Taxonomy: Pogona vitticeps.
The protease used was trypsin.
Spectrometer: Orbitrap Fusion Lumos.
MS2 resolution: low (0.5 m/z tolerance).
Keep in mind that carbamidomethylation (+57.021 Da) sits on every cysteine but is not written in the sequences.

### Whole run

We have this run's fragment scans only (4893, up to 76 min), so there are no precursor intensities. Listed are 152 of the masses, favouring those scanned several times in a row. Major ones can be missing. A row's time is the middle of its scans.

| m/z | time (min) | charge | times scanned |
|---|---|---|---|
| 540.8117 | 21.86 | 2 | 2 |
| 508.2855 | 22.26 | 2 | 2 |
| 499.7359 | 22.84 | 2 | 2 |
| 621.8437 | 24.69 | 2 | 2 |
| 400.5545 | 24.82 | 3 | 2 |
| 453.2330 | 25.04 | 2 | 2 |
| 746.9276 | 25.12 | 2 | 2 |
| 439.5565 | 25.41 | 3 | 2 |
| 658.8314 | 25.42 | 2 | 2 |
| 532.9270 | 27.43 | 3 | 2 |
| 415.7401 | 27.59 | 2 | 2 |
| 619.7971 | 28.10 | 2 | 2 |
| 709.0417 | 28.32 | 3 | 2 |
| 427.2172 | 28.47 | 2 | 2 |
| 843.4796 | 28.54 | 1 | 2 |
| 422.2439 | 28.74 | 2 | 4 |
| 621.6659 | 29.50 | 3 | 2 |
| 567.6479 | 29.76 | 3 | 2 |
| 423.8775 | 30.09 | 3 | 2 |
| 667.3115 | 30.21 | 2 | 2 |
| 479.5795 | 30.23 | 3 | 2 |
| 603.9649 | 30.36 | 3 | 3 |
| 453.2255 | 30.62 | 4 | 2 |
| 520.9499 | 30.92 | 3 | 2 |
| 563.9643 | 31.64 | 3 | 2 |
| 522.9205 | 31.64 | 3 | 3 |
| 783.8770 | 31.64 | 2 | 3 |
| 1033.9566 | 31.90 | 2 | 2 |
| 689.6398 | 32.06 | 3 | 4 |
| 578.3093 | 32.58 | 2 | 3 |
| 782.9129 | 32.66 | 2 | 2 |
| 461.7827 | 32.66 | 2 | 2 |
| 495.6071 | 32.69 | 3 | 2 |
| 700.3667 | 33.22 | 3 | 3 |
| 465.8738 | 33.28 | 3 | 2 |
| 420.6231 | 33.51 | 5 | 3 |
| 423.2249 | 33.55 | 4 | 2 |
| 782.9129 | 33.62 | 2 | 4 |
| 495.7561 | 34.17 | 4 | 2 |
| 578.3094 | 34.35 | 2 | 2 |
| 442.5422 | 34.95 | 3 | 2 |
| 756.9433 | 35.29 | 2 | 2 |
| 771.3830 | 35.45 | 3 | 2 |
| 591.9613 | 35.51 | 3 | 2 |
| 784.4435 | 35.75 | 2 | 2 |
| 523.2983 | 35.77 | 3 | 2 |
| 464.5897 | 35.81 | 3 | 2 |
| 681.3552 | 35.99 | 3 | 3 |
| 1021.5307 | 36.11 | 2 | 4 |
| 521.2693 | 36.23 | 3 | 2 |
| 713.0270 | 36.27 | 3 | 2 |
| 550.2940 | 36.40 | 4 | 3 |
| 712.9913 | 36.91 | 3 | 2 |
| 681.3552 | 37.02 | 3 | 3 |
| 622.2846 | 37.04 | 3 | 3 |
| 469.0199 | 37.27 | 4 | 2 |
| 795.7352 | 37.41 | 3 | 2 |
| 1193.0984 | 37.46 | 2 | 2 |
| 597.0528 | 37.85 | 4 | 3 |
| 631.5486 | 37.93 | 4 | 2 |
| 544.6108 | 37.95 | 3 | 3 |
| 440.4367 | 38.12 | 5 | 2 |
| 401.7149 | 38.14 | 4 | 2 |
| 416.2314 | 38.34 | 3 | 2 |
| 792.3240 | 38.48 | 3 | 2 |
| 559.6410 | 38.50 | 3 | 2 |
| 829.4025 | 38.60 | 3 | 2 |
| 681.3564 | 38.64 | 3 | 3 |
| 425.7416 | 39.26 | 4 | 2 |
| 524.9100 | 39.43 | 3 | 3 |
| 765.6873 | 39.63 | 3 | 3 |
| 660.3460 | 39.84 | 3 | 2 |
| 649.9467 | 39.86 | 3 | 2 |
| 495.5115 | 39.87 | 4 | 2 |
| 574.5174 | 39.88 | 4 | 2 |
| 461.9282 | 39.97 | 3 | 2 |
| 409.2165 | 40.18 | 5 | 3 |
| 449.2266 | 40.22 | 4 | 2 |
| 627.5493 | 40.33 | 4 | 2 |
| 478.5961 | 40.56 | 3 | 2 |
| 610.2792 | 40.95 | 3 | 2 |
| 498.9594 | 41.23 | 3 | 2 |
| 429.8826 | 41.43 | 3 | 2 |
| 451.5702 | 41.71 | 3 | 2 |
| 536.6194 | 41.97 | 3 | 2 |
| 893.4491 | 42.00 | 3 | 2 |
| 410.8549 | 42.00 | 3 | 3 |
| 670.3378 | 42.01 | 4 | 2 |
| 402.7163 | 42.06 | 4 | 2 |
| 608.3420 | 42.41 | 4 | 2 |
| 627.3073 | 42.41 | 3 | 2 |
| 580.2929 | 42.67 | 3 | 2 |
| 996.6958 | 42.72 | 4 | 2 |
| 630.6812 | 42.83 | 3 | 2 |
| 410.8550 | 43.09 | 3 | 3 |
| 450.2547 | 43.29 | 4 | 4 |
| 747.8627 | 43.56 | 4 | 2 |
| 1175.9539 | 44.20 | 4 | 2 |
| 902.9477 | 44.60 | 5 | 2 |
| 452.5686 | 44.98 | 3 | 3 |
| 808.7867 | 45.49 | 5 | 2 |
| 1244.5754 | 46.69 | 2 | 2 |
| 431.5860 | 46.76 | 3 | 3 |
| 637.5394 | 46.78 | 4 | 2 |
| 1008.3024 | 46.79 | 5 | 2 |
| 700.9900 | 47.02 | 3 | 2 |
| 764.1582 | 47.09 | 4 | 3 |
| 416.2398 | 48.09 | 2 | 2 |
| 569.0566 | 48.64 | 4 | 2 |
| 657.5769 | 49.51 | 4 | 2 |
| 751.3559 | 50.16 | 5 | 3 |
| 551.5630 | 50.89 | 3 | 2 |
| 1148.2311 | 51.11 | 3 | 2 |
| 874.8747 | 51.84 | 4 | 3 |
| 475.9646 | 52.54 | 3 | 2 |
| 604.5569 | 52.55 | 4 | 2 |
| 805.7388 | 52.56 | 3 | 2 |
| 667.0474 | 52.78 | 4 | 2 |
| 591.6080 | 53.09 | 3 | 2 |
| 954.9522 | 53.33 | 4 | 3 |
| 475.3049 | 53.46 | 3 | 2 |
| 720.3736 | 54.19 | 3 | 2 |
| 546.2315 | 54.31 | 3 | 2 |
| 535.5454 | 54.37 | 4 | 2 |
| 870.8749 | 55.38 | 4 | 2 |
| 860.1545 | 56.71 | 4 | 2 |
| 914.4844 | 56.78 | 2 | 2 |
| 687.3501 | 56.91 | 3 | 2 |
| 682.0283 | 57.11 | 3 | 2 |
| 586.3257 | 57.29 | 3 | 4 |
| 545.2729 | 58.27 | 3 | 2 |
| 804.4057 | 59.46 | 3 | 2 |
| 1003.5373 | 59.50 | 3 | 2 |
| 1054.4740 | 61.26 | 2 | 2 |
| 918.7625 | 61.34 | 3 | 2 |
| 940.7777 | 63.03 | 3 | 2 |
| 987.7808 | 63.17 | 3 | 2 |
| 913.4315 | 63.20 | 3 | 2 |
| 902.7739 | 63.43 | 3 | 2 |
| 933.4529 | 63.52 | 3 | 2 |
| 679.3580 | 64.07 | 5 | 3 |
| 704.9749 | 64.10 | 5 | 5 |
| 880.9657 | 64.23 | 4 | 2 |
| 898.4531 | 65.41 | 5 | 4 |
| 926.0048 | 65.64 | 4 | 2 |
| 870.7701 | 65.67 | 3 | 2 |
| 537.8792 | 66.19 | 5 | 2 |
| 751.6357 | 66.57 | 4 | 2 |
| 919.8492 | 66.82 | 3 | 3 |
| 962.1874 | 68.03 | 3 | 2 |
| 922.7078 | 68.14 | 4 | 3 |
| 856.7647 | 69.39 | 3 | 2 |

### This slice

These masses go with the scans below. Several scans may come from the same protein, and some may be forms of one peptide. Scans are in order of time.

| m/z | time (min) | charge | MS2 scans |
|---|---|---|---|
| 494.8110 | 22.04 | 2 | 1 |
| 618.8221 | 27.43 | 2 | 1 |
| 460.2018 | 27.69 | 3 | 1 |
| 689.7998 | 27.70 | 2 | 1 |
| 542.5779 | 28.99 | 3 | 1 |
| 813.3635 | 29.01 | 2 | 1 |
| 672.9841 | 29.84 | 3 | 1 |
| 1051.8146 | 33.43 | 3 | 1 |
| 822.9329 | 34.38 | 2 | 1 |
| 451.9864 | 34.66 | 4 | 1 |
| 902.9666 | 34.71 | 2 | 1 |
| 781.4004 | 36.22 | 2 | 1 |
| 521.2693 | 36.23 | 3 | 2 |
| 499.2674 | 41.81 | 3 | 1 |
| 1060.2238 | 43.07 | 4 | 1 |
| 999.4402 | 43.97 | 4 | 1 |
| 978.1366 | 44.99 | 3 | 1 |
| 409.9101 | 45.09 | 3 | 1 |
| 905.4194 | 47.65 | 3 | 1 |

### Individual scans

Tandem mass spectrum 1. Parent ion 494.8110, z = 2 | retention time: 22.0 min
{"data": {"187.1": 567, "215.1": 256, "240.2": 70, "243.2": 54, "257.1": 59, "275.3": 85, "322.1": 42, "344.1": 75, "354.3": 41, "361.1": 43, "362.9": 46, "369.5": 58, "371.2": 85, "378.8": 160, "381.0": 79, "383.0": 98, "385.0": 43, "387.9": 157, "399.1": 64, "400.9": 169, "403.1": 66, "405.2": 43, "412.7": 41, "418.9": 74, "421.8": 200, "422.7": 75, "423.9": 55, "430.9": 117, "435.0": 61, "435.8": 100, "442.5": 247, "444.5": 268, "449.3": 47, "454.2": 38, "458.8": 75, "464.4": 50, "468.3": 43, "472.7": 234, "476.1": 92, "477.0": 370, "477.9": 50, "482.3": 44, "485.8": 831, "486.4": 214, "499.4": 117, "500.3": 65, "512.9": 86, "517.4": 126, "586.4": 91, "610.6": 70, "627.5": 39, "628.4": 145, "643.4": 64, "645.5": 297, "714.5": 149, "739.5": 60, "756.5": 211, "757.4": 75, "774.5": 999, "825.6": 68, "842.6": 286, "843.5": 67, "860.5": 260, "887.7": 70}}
Rank 1: no peptide assigned

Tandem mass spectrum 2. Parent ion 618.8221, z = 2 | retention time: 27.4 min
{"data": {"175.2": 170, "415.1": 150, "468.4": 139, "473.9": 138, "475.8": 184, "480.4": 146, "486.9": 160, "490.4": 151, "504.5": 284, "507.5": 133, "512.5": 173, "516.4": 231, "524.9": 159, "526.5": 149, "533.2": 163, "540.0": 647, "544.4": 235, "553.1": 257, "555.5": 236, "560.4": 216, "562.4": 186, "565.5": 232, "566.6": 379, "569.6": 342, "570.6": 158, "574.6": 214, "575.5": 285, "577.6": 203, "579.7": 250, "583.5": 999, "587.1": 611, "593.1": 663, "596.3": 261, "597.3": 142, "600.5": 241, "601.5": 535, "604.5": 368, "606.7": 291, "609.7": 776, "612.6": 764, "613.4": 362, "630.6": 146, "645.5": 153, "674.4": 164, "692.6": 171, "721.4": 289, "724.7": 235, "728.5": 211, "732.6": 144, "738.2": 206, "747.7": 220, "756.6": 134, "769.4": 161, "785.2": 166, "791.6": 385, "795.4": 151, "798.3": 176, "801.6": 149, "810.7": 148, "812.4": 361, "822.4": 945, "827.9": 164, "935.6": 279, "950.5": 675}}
Rank 1: ASKKTESCLGR
Chance of being right: 99%
Protein: Phosphatidylinositide phosphatase SAC2 isoform X1 (INPP5F, A0ABM5G1P3)
Peak identities:
* 583.5 = y10(2+)
* 822.4 = y7
* 609.7 = precursor-H2O(2+)
* 950.5 = y8
* 540.0 = y9(2+)
* 721.4 = y6
* 516.4 = b5
* 475.8 = y8(2+)
* 175.2 = y1
* 645.5 = b6
* 415.1 = b4
* 732.6 = b7

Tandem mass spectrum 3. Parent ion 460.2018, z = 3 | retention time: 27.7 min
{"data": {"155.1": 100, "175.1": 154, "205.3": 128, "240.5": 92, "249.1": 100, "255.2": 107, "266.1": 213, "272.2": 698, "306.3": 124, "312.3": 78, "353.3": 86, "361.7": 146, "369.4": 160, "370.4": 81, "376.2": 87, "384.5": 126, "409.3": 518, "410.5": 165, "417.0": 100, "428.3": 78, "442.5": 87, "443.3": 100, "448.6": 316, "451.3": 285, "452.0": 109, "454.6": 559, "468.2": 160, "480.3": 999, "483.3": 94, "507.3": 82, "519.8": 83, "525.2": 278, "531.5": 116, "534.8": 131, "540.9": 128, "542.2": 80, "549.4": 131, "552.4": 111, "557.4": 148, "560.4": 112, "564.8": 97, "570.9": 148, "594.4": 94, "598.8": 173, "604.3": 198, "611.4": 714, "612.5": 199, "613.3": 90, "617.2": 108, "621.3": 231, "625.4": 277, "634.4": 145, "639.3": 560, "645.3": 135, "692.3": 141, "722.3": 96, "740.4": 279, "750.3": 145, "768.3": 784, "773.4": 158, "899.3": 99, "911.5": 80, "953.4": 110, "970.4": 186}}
Rank 1: HQSDGNEMAHPR
Chance of being right: 99%
Protein: Signal-induced proliferation-associated 1-like protein 1 (SIPA1L1, A0A6J0TD81)
Peak identities:
* 480.3 = y4
* 768.3 = b7
* 611.4 = y5
* 272.2 = y2
* 639.3 = b6
* 409.3 = y3
* 740.4 = y6
* 525.2 = b5
* 621.3 = y11(2+)
* 266.1 = b2
* 612.5 = y5 M+1
* 970.4 = b9
* 468.2 = b4
* 175.1 = y1
* 557.4 = y10(2+)
* 750.3 = b7-H2O
* 205.3 = y3(2+)
* 306.3 = y5(2+)
* 255.2 = y2-NH3
* 249.1 = b2-NH3
* 899.3 = b8
* 353.3 = b3
* 507.3 = b5-H2O
* 911.5 = y8

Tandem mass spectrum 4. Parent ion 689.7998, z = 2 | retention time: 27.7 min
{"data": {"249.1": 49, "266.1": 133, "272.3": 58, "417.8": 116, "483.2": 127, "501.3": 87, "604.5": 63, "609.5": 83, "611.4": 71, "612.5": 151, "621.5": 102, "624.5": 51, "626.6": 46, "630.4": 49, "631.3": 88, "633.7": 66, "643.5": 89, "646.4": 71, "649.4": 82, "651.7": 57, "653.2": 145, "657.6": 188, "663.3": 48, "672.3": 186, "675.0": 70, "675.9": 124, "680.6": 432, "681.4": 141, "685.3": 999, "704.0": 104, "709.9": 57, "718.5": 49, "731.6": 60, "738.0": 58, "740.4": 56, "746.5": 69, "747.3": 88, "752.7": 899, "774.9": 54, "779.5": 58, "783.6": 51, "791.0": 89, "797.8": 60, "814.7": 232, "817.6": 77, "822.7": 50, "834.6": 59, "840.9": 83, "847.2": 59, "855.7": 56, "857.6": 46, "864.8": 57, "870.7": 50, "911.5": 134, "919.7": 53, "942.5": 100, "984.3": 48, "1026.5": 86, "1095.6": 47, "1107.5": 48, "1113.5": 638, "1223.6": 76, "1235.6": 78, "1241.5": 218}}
The same neutral mass as scan 3, in a different charge state and at about the same time. Shared peaks include scan 3's b2, y2, y5, y6, y8 and y11(2+).
Rank 1: HQSDGNEMAHPR
Chance of being right: 99%
Protein: Signal-induced proliferation-associated 1-like protein 1 (SIPA1L1, A0A6J0TD81)
Peak identities:
* 1113.5 = y10
* 680.6 = precursor-H2O(2+)
* 1241.5 = y11
* 612.5 = y11-H2O(2+)
* 911.5 = y8
* 266.1 = b2
* 621.5 = y11(2+)
* 1026.5 = y9
* 1223.6 = y11-H2O
* 611.4 = y5
* 272.3 = y2
* 740.4 = y6
* 249.1 = b2-NH3
* 1107.5 = b10
* 1095.6 = y10-H2O

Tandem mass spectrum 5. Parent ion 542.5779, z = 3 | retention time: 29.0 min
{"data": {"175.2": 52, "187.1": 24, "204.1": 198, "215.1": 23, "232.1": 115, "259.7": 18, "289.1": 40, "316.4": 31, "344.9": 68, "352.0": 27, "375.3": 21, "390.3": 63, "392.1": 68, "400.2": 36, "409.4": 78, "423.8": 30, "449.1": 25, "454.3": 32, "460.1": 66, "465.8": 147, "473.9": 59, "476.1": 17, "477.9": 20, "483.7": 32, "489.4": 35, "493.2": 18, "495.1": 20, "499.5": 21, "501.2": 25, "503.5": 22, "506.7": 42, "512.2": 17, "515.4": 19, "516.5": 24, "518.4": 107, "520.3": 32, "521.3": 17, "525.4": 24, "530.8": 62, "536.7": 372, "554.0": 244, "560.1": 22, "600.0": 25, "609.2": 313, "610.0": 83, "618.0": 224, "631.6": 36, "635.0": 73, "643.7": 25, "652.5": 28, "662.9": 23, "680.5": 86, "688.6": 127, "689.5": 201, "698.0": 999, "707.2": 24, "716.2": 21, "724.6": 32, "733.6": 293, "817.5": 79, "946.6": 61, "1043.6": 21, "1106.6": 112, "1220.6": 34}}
Rank 1: CACQCEEGIKSKR
Chance of being right: 99%
Protein: Integrin beta (ITGB8, A0A6J0SKP1)
Peak identities:
* 698.0 = y11(2+)
* 536.7 = precursor-H2O(3+)
* 733.6 = y12(2+)
* 554.0 = y9(2+)
* 618.0 = y10(2+)
* 204.1 = a2
* 465.8 = y11(3+)
* 688.6 = y6 or y11-H2O(2+)
* 232.1 = b2
* 1106.6 = y9
* 518.4 = y4
* 817.5 = y7
* 409.4 = y7(2+)
* 392.1 = b3
* 344.9 = y6(2+)
* 390.3 = y3
* 946.6 = y8
* 473.9 = y8(2+)
* 175.2 = y1
* 631.6 = y5
* 520.3 = b4

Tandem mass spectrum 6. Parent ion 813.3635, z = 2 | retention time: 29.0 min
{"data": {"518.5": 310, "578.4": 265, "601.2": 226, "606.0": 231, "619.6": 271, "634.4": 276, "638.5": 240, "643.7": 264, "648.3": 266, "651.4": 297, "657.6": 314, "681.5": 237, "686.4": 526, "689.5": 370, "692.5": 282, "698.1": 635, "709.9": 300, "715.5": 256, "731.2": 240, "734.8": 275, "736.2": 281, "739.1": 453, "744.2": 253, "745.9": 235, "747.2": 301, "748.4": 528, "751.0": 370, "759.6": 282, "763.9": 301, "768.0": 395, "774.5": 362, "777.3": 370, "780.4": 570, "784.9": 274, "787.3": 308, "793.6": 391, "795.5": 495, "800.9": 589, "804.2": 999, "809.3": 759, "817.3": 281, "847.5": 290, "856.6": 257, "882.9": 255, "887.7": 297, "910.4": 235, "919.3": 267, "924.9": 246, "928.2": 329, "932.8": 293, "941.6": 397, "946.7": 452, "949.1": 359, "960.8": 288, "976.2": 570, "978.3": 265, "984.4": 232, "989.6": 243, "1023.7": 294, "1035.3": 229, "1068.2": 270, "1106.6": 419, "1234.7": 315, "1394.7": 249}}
Same neutral mass as scan 5, in a different charge state and at about the same time. The peaks in common include that scan's y4, y8, y9 and y11(2+).
Rank 1: CACQCEEGIKSKR
Chance of being right: 99%
Protein: Integrin beta (ITGB8, A0A6J0SKP1)
Peak identities:
* 804.2 = precursor-H2O(2+)
* 809.3 = b6
* 698.1 = y11(2+)
* 946.7 = y8
* 1106.6 = y9
* 1234.7 = y10
* 518.5 = y4
* 978.3 = b8-NH3
* 1394.7 = y11
* 910.4 = a7

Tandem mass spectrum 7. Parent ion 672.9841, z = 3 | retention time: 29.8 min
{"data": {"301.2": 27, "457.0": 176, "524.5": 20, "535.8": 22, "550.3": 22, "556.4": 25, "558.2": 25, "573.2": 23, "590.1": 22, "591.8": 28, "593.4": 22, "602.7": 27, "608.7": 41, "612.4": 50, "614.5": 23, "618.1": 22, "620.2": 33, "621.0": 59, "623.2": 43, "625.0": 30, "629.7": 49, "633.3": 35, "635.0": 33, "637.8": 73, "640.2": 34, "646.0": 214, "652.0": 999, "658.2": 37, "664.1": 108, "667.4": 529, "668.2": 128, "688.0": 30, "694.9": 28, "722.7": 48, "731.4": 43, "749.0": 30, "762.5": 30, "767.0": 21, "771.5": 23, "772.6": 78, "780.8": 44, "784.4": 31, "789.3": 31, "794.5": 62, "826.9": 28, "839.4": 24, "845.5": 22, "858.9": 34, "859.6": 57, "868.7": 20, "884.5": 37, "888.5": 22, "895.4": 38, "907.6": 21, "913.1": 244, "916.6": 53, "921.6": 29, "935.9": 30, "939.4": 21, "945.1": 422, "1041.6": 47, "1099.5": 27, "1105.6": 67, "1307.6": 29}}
Rank 1: KGDENRPDGEM[Oxidation]ESVPKGR
Chance of being right: 99%
Protein: Eukaryotic translation initiation factor 4B (EIF4B, A0A6J0SHE3)
Peak identities:
* 667.4 = precursor-H2O(3+)
* 945.1 = y17(2+)
* 913.1 = b17-H2O(2+)
* 457.0 = b8(2+)
* 772.6 = y7
* 1105.6 = y10
* 794.5 = y14(2+)
* 916.6 = y16(2+)
* 731.4 = b13(2+)
* 688.0 = b12(2+)
* 301.2 = b3
* 556.4 = y5

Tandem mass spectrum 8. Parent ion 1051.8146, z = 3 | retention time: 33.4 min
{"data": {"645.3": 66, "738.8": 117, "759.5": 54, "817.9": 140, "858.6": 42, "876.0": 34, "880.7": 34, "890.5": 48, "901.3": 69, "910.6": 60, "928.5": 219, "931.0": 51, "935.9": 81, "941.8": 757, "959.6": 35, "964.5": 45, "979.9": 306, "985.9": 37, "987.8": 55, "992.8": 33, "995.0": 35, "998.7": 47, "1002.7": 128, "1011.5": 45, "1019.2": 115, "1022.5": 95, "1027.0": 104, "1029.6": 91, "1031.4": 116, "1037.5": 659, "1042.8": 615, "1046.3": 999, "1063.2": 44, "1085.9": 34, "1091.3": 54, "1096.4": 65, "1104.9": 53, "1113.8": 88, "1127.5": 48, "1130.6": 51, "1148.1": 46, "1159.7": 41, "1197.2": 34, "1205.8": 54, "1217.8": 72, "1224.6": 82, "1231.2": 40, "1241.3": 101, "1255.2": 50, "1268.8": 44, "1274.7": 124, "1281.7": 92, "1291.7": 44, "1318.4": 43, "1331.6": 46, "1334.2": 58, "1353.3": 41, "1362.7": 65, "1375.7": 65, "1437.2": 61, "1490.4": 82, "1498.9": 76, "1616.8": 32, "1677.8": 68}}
Rank 1: SEDNQERSRTGSESSQTGSTTPSVGTGPTGR
Chance of being right: 90%
Protein: Eukaryotic translation initiation factor 4B (EIF4B, A0A6J0SHE3)
Peak identities:
* 1046.3 = precursor-H2O(3+)
* 941.8 = y28(3+)
* 979.9 = y29(3+)
* 928.5 = y10
* 1274.7 = y14
* 738.8 = b13(2+)
* 1281.7 = y26-H2O(2+)
* 1029.6 = y11
* 1113.8 = b21(2+)
* 1490.4 = b30(2+)
* 1677.8 = y18
* 645.3 = y7
* 1362.7 = b27(2+)
* 1375.7 = y15
* 910.6 = y10-H2O
* 1334.2 = b26(2+)
* 1130.6 = y12
* 1255.2 = b24(2+)
* 1148.1 = y24(2+)
* 1011.5 = y11-H2O
* 1063.2 = b20(2+)

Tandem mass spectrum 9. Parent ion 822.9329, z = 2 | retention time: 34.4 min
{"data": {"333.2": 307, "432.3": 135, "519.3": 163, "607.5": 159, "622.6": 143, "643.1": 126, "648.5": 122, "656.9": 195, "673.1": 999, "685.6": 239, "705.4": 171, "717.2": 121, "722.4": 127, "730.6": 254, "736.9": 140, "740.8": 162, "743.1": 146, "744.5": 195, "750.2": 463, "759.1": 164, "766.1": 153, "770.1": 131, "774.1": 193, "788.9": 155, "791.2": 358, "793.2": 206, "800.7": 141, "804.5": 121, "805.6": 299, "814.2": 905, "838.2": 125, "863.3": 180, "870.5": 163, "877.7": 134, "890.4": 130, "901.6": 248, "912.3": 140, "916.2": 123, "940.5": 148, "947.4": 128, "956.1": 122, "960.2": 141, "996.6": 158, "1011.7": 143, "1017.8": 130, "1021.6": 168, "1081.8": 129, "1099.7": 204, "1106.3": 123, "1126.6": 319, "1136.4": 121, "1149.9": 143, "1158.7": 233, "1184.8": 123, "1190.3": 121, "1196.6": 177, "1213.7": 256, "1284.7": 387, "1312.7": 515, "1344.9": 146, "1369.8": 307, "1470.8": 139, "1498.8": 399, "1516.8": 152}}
Rank 1: GKDGETRPVSVSVGEK
Chance of being right: 99%
Protein: 10 kDa heat shock protein, mitochondrial (HSPE1, A0A6J0TQY0)
Peak identities:
* 673.1 = y13(2+)
* 814.2 = precursor-H2O(2+)
* 1312.7 = b13
* 750.2 = b15(2+)
* 1498.8 = b15
* 1126.6 = b11
* 333.2 = y3
* 1369.8 = b14
* 1213.7 = b12
* 730.6 = y14(2+)
* 901.6 = y9
* 685.6 = b14(2+)
* 1158.7 = y11
* 744.5 = b7
* 1196.6 = b12-NH3
* 705.4 = y7
* 519.3 = y5
* 607.5 = b12(2+)
* 940.5 = b9
* 1344.9 = y13
* 1470.8 = a15
* 432.3 = y4
* 804.5 = y8

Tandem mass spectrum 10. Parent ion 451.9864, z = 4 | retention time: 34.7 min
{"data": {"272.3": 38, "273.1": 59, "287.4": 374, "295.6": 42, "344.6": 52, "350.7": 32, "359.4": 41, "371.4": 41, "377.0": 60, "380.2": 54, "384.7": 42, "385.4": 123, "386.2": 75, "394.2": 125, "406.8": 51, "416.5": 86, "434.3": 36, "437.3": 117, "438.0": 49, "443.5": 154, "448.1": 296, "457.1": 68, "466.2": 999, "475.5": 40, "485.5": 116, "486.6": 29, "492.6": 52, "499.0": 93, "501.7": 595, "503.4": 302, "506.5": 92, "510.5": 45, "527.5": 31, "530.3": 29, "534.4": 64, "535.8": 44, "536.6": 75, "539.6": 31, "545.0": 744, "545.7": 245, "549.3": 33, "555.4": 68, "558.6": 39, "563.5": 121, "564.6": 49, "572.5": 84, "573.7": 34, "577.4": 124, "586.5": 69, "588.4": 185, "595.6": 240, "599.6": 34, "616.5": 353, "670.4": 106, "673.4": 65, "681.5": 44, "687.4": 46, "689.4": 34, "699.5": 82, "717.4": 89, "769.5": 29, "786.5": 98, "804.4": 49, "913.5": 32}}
Rank 1: SRTASLTSAGSVDGSRPR
Chance of being right: 99%
Protein: Protein NDRG4 isoform X1 (NDRG4, A0ABM5EU35)
Peak identities:
* 466.2 = y9(2+)
* 545.0 = y11(2+)
* 501.7 = y10(2+)
* 616.5 = b6
* 503.4 = b5
* 595.6 = y12(2+)
* 588.4 = a6
* 437.3 = y8(2+)
* 485.5 = b5-H2O
* 670.4 = y6-NH3
* 786.5 = y7
* 717.4 = b7
* 416.5 = b4
* 572.5 = y5
* 699.5 = b7-H2O
* 804.4 = b8
* 687.4 = y6
* 510.5 = b11(2+)
* 272.3 = y2
* 573.7 = y5 M+1
* 486.6 = b5-H2O M+1

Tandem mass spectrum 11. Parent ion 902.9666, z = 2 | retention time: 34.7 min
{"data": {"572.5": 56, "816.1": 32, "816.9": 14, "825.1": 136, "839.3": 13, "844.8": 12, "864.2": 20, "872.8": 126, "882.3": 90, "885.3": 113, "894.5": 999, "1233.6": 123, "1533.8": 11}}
Rank 1: SRTASLTSAGSVDGSRPR
Chance of being right: 60%
Next best: other [40%]
Protein: Protein NDRG4 isoform X1 (NDRG4, A0ABM5EU35), if the peptide is right
Peak identities:
* 894.5 = precursor-H2O(2+)
* 1233.6 = b13
* 572.5 = y5
* 816.1 = b17(2+)
* 1533.8 = b16

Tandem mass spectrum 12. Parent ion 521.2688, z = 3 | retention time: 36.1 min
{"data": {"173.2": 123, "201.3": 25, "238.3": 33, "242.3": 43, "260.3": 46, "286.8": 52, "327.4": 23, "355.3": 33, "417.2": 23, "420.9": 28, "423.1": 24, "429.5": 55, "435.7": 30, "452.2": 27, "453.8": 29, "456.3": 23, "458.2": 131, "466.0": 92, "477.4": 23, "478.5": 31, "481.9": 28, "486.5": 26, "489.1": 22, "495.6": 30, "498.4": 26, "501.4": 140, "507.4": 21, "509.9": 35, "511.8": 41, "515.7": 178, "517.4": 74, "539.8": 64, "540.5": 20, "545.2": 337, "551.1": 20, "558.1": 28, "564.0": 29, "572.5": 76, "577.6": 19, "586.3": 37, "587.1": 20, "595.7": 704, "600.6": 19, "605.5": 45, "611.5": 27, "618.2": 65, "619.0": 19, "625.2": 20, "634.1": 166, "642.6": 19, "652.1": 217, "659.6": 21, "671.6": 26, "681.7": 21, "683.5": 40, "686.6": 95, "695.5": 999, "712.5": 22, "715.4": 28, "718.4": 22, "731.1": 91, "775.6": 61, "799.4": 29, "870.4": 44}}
Compared with scan 10, the neutral mass is about 243.13 Da lighter. Shared peaks include scan 10's y5, y9(2+), y10(2+), y11(2+) and y12(2+). Shifted by that mass: that scan's b4 to 173.2 (b2 here), b5 to 260.3 (b3 here).
Rank 1: TASLTSAGSVDGSRPR
Chance of being right: 99%
Protein: Protein NDRG4 isoform X1 (NDRG4, A0ABM5EU35)
Peak identities:
* 695.5 = y14(2+)
* 595.7 = y12(2+)
* 545.2 = y11(2+)
* 652.1 = y13(2+)
* 501.4 = y10(2+)
* 458.2 = y14-H2O(3+)
* 173.2 = b2
* 686.6 = y14-H2O(2+)
* 466.0 = y9(2+)
* 731.1 = y15(2+)
* 572.5 = y5
* 260.3 = b3
* 242.3 = b3-H2O
* 355.3 = b4-H2O

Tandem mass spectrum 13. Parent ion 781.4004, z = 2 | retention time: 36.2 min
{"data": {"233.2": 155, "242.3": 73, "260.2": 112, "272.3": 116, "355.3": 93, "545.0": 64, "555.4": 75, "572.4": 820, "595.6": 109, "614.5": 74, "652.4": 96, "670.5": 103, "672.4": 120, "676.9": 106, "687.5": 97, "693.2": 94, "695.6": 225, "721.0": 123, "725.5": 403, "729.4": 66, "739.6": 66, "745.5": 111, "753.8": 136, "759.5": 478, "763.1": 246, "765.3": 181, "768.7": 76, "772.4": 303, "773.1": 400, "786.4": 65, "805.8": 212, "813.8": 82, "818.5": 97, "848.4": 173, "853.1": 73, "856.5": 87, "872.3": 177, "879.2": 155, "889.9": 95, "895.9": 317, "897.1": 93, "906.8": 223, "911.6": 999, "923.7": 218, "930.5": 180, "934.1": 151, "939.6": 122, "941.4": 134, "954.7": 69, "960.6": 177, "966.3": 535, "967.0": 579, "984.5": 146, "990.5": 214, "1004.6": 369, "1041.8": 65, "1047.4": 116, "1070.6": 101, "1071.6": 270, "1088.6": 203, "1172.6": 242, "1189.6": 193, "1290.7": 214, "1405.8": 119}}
Same neutral mass as scan 12, at another charge and at about the same time. Shared peaks include scan 12's b3, y5, y11(2+), y12(2+) and y14(2+).
Rank 1: TASLTSAGSVDGSRPR
Chance of being right: 99%
Protein: Protein NDRG4 isoform X1 (NDRG4, A0ABM5EU35)
Peak identities:
* 572.4 = y5
* 772.4 = precursor-H2O(2+)
* 1071.6 = y11-NH3
* 1172.6 = y12-NH3
* 695.6 = y14(2+)
* 990.5 = b11
* 1290.7 = b14
* 1088.6 = y11
* 1189.6 = y12
* 930.5 = y9
* 984.5 = y10-NH3
* 1047.4 = b12
* 272.3 = y2
* 260.2 = b3
* 595.6 = y12(2+)
* 1070.6 = y11-H2O
* 687.5 = y6
* 355.3 = b4-H2O
* 856.5 = y8-NH3
* 555.4 = y5-NH3
* 614.5 = b7-H2O
* 242.3 = b3-H2O
* 786.4 = y7
* 545.0 = y11(2+)

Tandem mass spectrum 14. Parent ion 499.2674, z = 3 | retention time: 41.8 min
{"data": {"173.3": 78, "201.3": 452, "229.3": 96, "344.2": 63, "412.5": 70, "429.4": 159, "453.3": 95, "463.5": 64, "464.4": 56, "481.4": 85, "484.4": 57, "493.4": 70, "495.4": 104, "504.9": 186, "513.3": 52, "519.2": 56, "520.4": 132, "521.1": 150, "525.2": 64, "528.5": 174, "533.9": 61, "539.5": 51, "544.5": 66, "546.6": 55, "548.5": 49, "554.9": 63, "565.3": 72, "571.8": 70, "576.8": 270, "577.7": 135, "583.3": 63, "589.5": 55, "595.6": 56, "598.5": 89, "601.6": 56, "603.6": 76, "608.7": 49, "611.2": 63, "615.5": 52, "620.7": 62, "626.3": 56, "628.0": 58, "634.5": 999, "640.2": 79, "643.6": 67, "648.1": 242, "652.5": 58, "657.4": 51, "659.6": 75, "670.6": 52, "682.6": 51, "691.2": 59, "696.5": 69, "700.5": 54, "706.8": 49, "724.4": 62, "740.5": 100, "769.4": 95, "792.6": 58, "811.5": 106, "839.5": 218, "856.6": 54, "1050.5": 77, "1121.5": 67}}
Rank 1: DLDINRPGSVPNAK
Chance of being right: 99%
Protein: Protein NDRG4 isoform X1 (NDRG4, A0ABM5EU35)
Peak identities:
* 634.5 = y12(2+)
* 201.3 = a2
* 576.8 = y11(2+)
* 528.5 = y5
* 429.4 = y4
* 520.4 = y10(2+)
* 229.3 = b2
* 769.4 = y8
* 598.5 = y6-NH3
* 463.5 = y9(2+)
* 344.2 = b3
* 691.2 = y13(2+)
* 615.5 = y6

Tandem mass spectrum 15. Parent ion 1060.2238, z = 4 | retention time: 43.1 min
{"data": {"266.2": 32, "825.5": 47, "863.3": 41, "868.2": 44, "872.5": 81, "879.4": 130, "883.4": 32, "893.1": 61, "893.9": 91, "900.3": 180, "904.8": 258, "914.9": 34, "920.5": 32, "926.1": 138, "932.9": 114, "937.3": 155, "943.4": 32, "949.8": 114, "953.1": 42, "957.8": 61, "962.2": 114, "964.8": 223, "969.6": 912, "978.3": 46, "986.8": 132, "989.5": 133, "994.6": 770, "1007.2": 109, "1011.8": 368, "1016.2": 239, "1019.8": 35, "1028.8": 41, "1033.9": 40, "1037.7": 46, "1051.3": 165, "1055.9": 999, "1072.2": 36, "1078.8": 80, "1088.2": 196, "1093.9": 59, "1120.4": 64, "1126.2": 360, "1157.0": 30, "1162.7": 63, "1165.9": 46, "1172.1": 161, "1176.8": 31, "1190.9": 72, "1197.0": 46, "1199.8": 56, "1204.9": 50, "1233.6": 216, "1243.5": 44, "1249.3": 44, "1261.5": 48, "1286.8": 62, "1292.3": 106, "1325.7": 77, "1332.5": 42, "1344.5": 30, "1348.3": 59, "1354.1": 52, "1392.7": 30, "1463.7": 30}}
Rank 1: SRTASLTSAGSVDGSRPRACTHSESSEAMGQVNHTMEVSC
Chance of being right: 90%
Protein: Protein NDRG4 isoform X1 (NDRG4, A0ABM5EU35)
Peak identities:
* 1055.9 = precursor-H2O(4+)
* 1126.2 = b33(3+)
* 1233.6 = b13
* 1088.2 = b32(3+)
* 1172.1 = b23(2+)
* 926.1 = b27(3+)
* 949.8 = b28(3+)
* 1292.3 = b37(3+)
* 893.9 = b18(2+)
* 1190.9 = y21(2+)
* 1261.5 = y11
* 1243.5 = y11-H2O
* 863.3 = y7
* 266.2 = y2
* 1392.7 = y12
* 1463.7 = y13

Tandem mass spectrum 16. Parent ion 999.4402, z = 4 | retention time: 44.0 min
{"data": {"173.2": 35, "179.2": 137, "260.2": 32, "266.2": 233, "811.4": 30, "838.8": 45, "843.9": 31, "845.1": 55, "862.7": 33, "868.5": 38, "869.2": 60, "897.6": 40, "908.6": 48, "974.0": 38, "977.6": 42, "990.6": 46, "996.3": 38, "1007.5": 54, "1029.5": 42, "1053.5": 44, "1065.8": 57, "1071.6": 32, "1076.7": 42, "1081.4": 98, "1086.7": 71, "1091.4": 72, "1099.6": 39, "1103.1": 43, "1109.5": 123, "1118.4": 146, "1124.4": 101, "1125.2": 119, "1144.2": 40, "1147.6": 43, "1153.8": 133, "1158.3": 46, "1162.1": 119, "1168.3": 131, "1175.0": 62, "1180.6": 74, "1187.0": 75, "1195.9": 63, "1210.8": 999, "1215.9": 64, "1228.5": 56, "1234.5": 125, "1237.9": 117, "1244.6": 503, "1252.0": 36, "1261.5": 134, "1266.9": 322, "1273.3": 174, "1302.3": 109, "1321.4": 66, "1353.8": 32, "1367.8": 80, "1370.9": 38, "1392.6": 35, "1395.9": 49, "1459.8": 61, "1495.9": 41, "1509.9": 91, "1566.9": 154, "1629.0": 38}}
Relative to scan 15, the neutral mass is about 243.13 Da lighter. Shared peaks include that scan's y2, y11 and y12. Moved by the same mass, divided by the ion's charge: scan 15's b13 to 990.6 (b11 here), b37(3+) to 1210.8 (b35(3+) here).
Rank 1: TASLTSAGSVDGSRPRACTHSESSEAMGQVNHTMEVSC
Chance of being right: 99%
Protein: Protein NDRG4 isoform X1 (NDRG4, A0ABM5EU35)
Peak identities:
* 1210.8 = b35(3+)
* 1266.9 = b25(2+)
* 266.2 = y2
* 1273.3 = b37(3+)
* 1566.9 = b31(2+)
* 1118.4 = b33-H2O(3+)
* 179.2 = y1
* 1261.5 = y11
* 1168.3 = b34(3+)
* 1162.1 = b34-H2O(3+)
* 1302.3 = b26(2+)
* 1124.4 = b33(3+)
* 1509.9 = b30(2+)
* 1367.8 = b27(2+)
* 990.6 = b11
* 977.6 = y8
* 1076.7 = y9
* 1370.9 = b15-NH3
* 173.2 = b2
* 1392.6 = y12
* 260.2 = b3

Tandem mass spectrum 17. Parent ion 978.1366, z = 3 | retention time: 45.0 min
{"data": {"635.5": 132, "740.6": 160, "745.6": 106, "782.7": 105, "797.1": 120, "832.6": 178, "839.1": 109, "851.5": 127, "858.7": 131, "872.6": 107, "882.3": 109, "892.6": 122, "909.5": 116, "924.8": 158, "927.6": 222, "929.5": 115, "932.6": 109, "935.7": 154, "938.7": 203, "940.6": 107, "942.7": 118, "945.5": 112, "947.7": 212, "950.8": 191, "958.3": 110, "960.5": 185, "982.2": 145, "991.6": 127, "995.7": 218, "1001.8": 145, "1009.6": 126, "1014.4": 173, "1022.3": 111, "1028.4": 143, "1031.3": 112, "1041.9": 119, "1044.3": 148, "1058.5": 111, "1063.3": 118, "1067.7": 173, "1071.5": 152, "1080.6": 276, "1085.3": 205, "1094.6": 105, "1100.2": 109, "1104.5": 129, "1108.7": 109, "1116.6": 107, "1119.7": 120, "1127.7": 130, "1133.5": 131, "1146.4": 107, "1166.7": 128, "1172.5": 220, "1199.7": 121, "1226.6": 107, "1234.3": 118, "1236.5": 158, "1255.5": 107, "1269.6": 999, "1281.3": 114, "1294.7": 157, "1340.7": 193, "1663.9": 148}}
Rank 1: SSPKEELHSATSPQLAPSFSSSSSSSGPR
Chance of being right: 90%
Protein: Signal-induced proliferation-associated 1-like protein 1 (SIPA1L1, A0A6J0TD81)
Peak identities:
* 1269.6 = y13
* 1172.5 = y12
* 995.7 = b9
* 1085.3 = b21(2+) or y11
* 1340.7 = y14
* 832.6 = b16(2+)
* 740.6 = b14(2+)
* 1236.5 = b12-H2O
* 1663.9 = b16
* 635.5 = y13(2+)
* 851.5 = y9
* 797.1 = b15(2+)
* 1119.7 = b22-H2O(2+)
* 1041.9 = b20(2+)

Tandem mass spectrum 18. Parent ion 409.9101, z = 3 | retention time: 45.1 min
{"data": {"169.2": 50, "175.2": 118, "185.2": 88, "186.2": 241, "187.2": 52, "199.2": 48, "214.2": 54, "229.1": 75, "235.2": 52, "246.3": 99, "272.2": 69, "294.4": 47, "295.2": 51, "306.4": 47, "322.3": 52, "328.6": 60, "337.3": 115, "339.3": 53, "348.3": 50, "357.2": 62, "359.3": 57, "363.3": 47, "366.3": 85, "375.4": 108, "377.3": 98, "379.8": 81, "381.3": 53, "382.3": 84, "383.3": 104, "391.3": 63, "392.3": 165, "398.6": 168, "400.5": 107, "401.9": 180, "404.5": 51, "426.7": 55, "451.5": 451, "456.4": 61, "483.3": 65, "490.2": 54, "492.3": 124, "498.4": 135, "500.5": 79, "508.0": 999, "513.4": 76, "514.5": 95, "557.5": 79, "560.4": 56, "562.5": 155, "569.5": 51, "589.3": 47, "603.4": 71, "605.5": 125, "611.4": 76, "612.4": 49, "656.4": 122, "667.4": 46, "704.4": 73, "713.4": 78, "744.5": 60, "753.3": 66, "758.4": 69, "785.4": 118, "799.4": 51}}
Rank 1: NVLVESARLAR
Chance of being right: 99%
Protein: Glutamine amidotransferase-like class 1 domain-containing protein 3, mitochondrial isoform X2 (LOC110073857, A0A6J0SS37)
Peak identities:
* 508.0 = y9(2+)
* 451.5 = y8(2+)
* 186.2 = a2
* 401.9 = y7(2+)
* 498.4 = y4-NH3
* 656.4 = y6-NH3
* 785.4 = y7-NH3
* 175.2 = y1
* 337.3 = y6(2+)
* 246.3 = y2
* 557.5 = y10(2+)
* 713.4 = b7
* 359.3 = y3
* 214.2 = b2

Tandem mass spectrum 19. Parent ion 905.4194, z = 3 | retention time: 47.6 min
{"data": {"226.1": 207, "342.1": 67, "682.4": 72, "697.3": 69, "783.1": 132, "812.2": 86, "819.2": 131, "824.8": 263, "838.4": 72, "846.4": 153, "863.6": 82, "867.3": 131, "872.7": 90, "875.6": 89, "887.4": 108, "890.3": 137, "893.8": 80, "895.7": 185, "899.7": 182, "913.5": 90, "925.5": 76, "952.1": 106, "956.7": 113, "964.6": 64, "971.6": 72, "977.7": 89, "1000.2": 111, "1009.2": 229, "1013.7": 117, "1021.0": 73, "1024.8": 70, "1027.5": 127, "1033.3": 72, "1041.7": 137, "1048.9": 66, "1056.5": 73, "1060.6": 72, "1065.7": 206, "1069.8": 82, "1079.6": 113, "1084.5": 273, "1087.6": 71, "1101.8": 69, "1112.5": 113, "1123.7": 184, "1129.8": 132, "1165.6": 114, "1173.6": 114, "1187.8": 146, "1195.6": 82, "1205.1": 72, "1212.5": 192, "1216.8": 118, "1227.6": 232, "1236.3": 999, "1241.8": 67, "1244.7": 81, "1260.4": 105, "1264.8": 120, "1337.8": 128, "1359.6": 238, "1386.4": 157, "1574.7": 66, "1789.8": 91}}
Rank 1: DKPEDININTSKFQGNETFRCNS
Chance of being right: 99%
Protein: Integrin beta (ITGB8, A0A6J0SKP1)
Peak identities:
* 1236.3 = y21(2+)
* 1084.5 = y9
* 824.8 = y21(3+)
* 1359.6 = y11
* 1227.6 = b11
* 1009.2 = y17(2+)
* 226.1 = b2-H2O
* 1065.7 = y18(2+)
* 1212.5 = y10
* 895.7 = y15(2+)
* 899.7 = precursor-H2O(3+)
* 1187.8 = y20(2+)
* 867.3 = y22(3+)
* 1027.5 = y8
* 1112.5 = a10
* 1000.2 = y17-H2O(2+)
* 952.1 = y16(2+)
* 1789.8 = y15
* 913.5 = y7
* 1195.6 = y10-NH3
* 925.5 = b8
* 1056.5 = y18-H2O(2+)
* 838.4 = y14(2+)
* 342.1 = y5(2+)
* 1574.7 = y13

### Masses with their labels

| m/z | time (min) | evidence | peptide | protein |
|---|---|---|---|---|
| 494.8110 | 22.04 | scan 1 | not assigned | - |
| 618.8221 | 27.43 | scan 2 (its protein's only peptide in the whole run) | ASKKTESCLGR | INPP5F (rests on one peptide) |
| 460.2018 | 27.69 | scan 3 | HQSDGNEMAHPR | SIPA1L1 |
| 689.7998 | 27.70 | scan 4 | HQSDGNEMAHPR | SIPA1L1 |
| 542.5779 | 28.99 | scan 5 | CACQCEEGIKSKR | ITGB8 |
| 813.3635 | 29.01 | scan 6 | CACQCEEGIKSKR | ITGB8 |
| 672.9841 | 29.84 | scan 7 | KGDENRPDGEM[Oxidation]ESVPKGR | EIF4B |
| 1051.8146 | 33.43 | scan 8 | SEDNQERSRTGSESSQTGSTTPSVGTGPTGR | EIF4B |
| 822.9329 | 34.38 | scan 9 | GKDGETRPVSVSVGEK | HSPE1 |
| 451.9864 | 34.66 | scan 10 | SRTASLTSAGSVDGSRPR | NDRG4 |
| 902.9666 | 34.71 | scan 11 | SRTASLTSAGSVDGSRPR (uncertain) | NDRG4, if the peptide is right |
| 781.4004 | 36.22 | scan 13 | TASLTSAGSVDGSRPR | NDRG4 |
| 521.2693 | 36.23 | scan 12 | TASLTSAGSVDGSRPR | NDRG4 |
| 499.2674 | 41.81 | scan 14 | DLDINRPGSVPNAK | NDRG4 |
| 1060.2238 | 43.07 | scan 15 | SRTASLTSAGSVDGSRPRACTHSESSEAMGQVNHTMEVSC | NDRG4 |
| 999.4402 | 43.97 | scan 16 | TASLTSAGSVDGSRPRACTHSESSEAMGQVNHTMEVSC | NDRG4 |
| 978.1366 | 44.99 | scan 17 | SSPKEELHSATSPQLAPSFSSSSSSSGPR | SIPA1L1 |
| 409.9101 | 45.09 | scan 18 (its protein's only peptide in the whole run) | NVLVESARLAR | Glutamine amidotransferase-like class 1 domain-containing protein 3, mitochondrial isoform X2 (A0A6J0SS37) (rests on one peptide) |
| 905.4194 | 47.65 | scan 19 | DKPEDININTSKFQGNETFRCNS | ITGB8 |

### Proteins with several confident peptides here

- Scans 3, 4 and 17: 2 peptides of Signal-induced proliferation-associated 1-like protein 1 (SIPA1L1, A0A6J0TD81). These scans cover residues 1419-1447 and 1482-1493 of its 1771 residues.
- Scans 5, 6 and 19: 2 peptides of Integrin beta (ITGB8, A0A6J0SKP1). These scans cover residues 470-482 and 746-768 of its 768 residues.
- Scans 7 and 8: 2 peptides of Eukaryotic translation initiation factor 4B (EIF4B, A0A6J0SHE3). These scans cover residues 410-440 and 536-553 of its 624 residues.
- Scans 10, 12, 13, 14, 15 and 16: 5 peptides of Protein NDRG4 isoform X1 (NDRG4, A0ABM5EU35). These scans cover residues 261-274 and 364-403 of its 403 residues. Scan 11 may belong here too.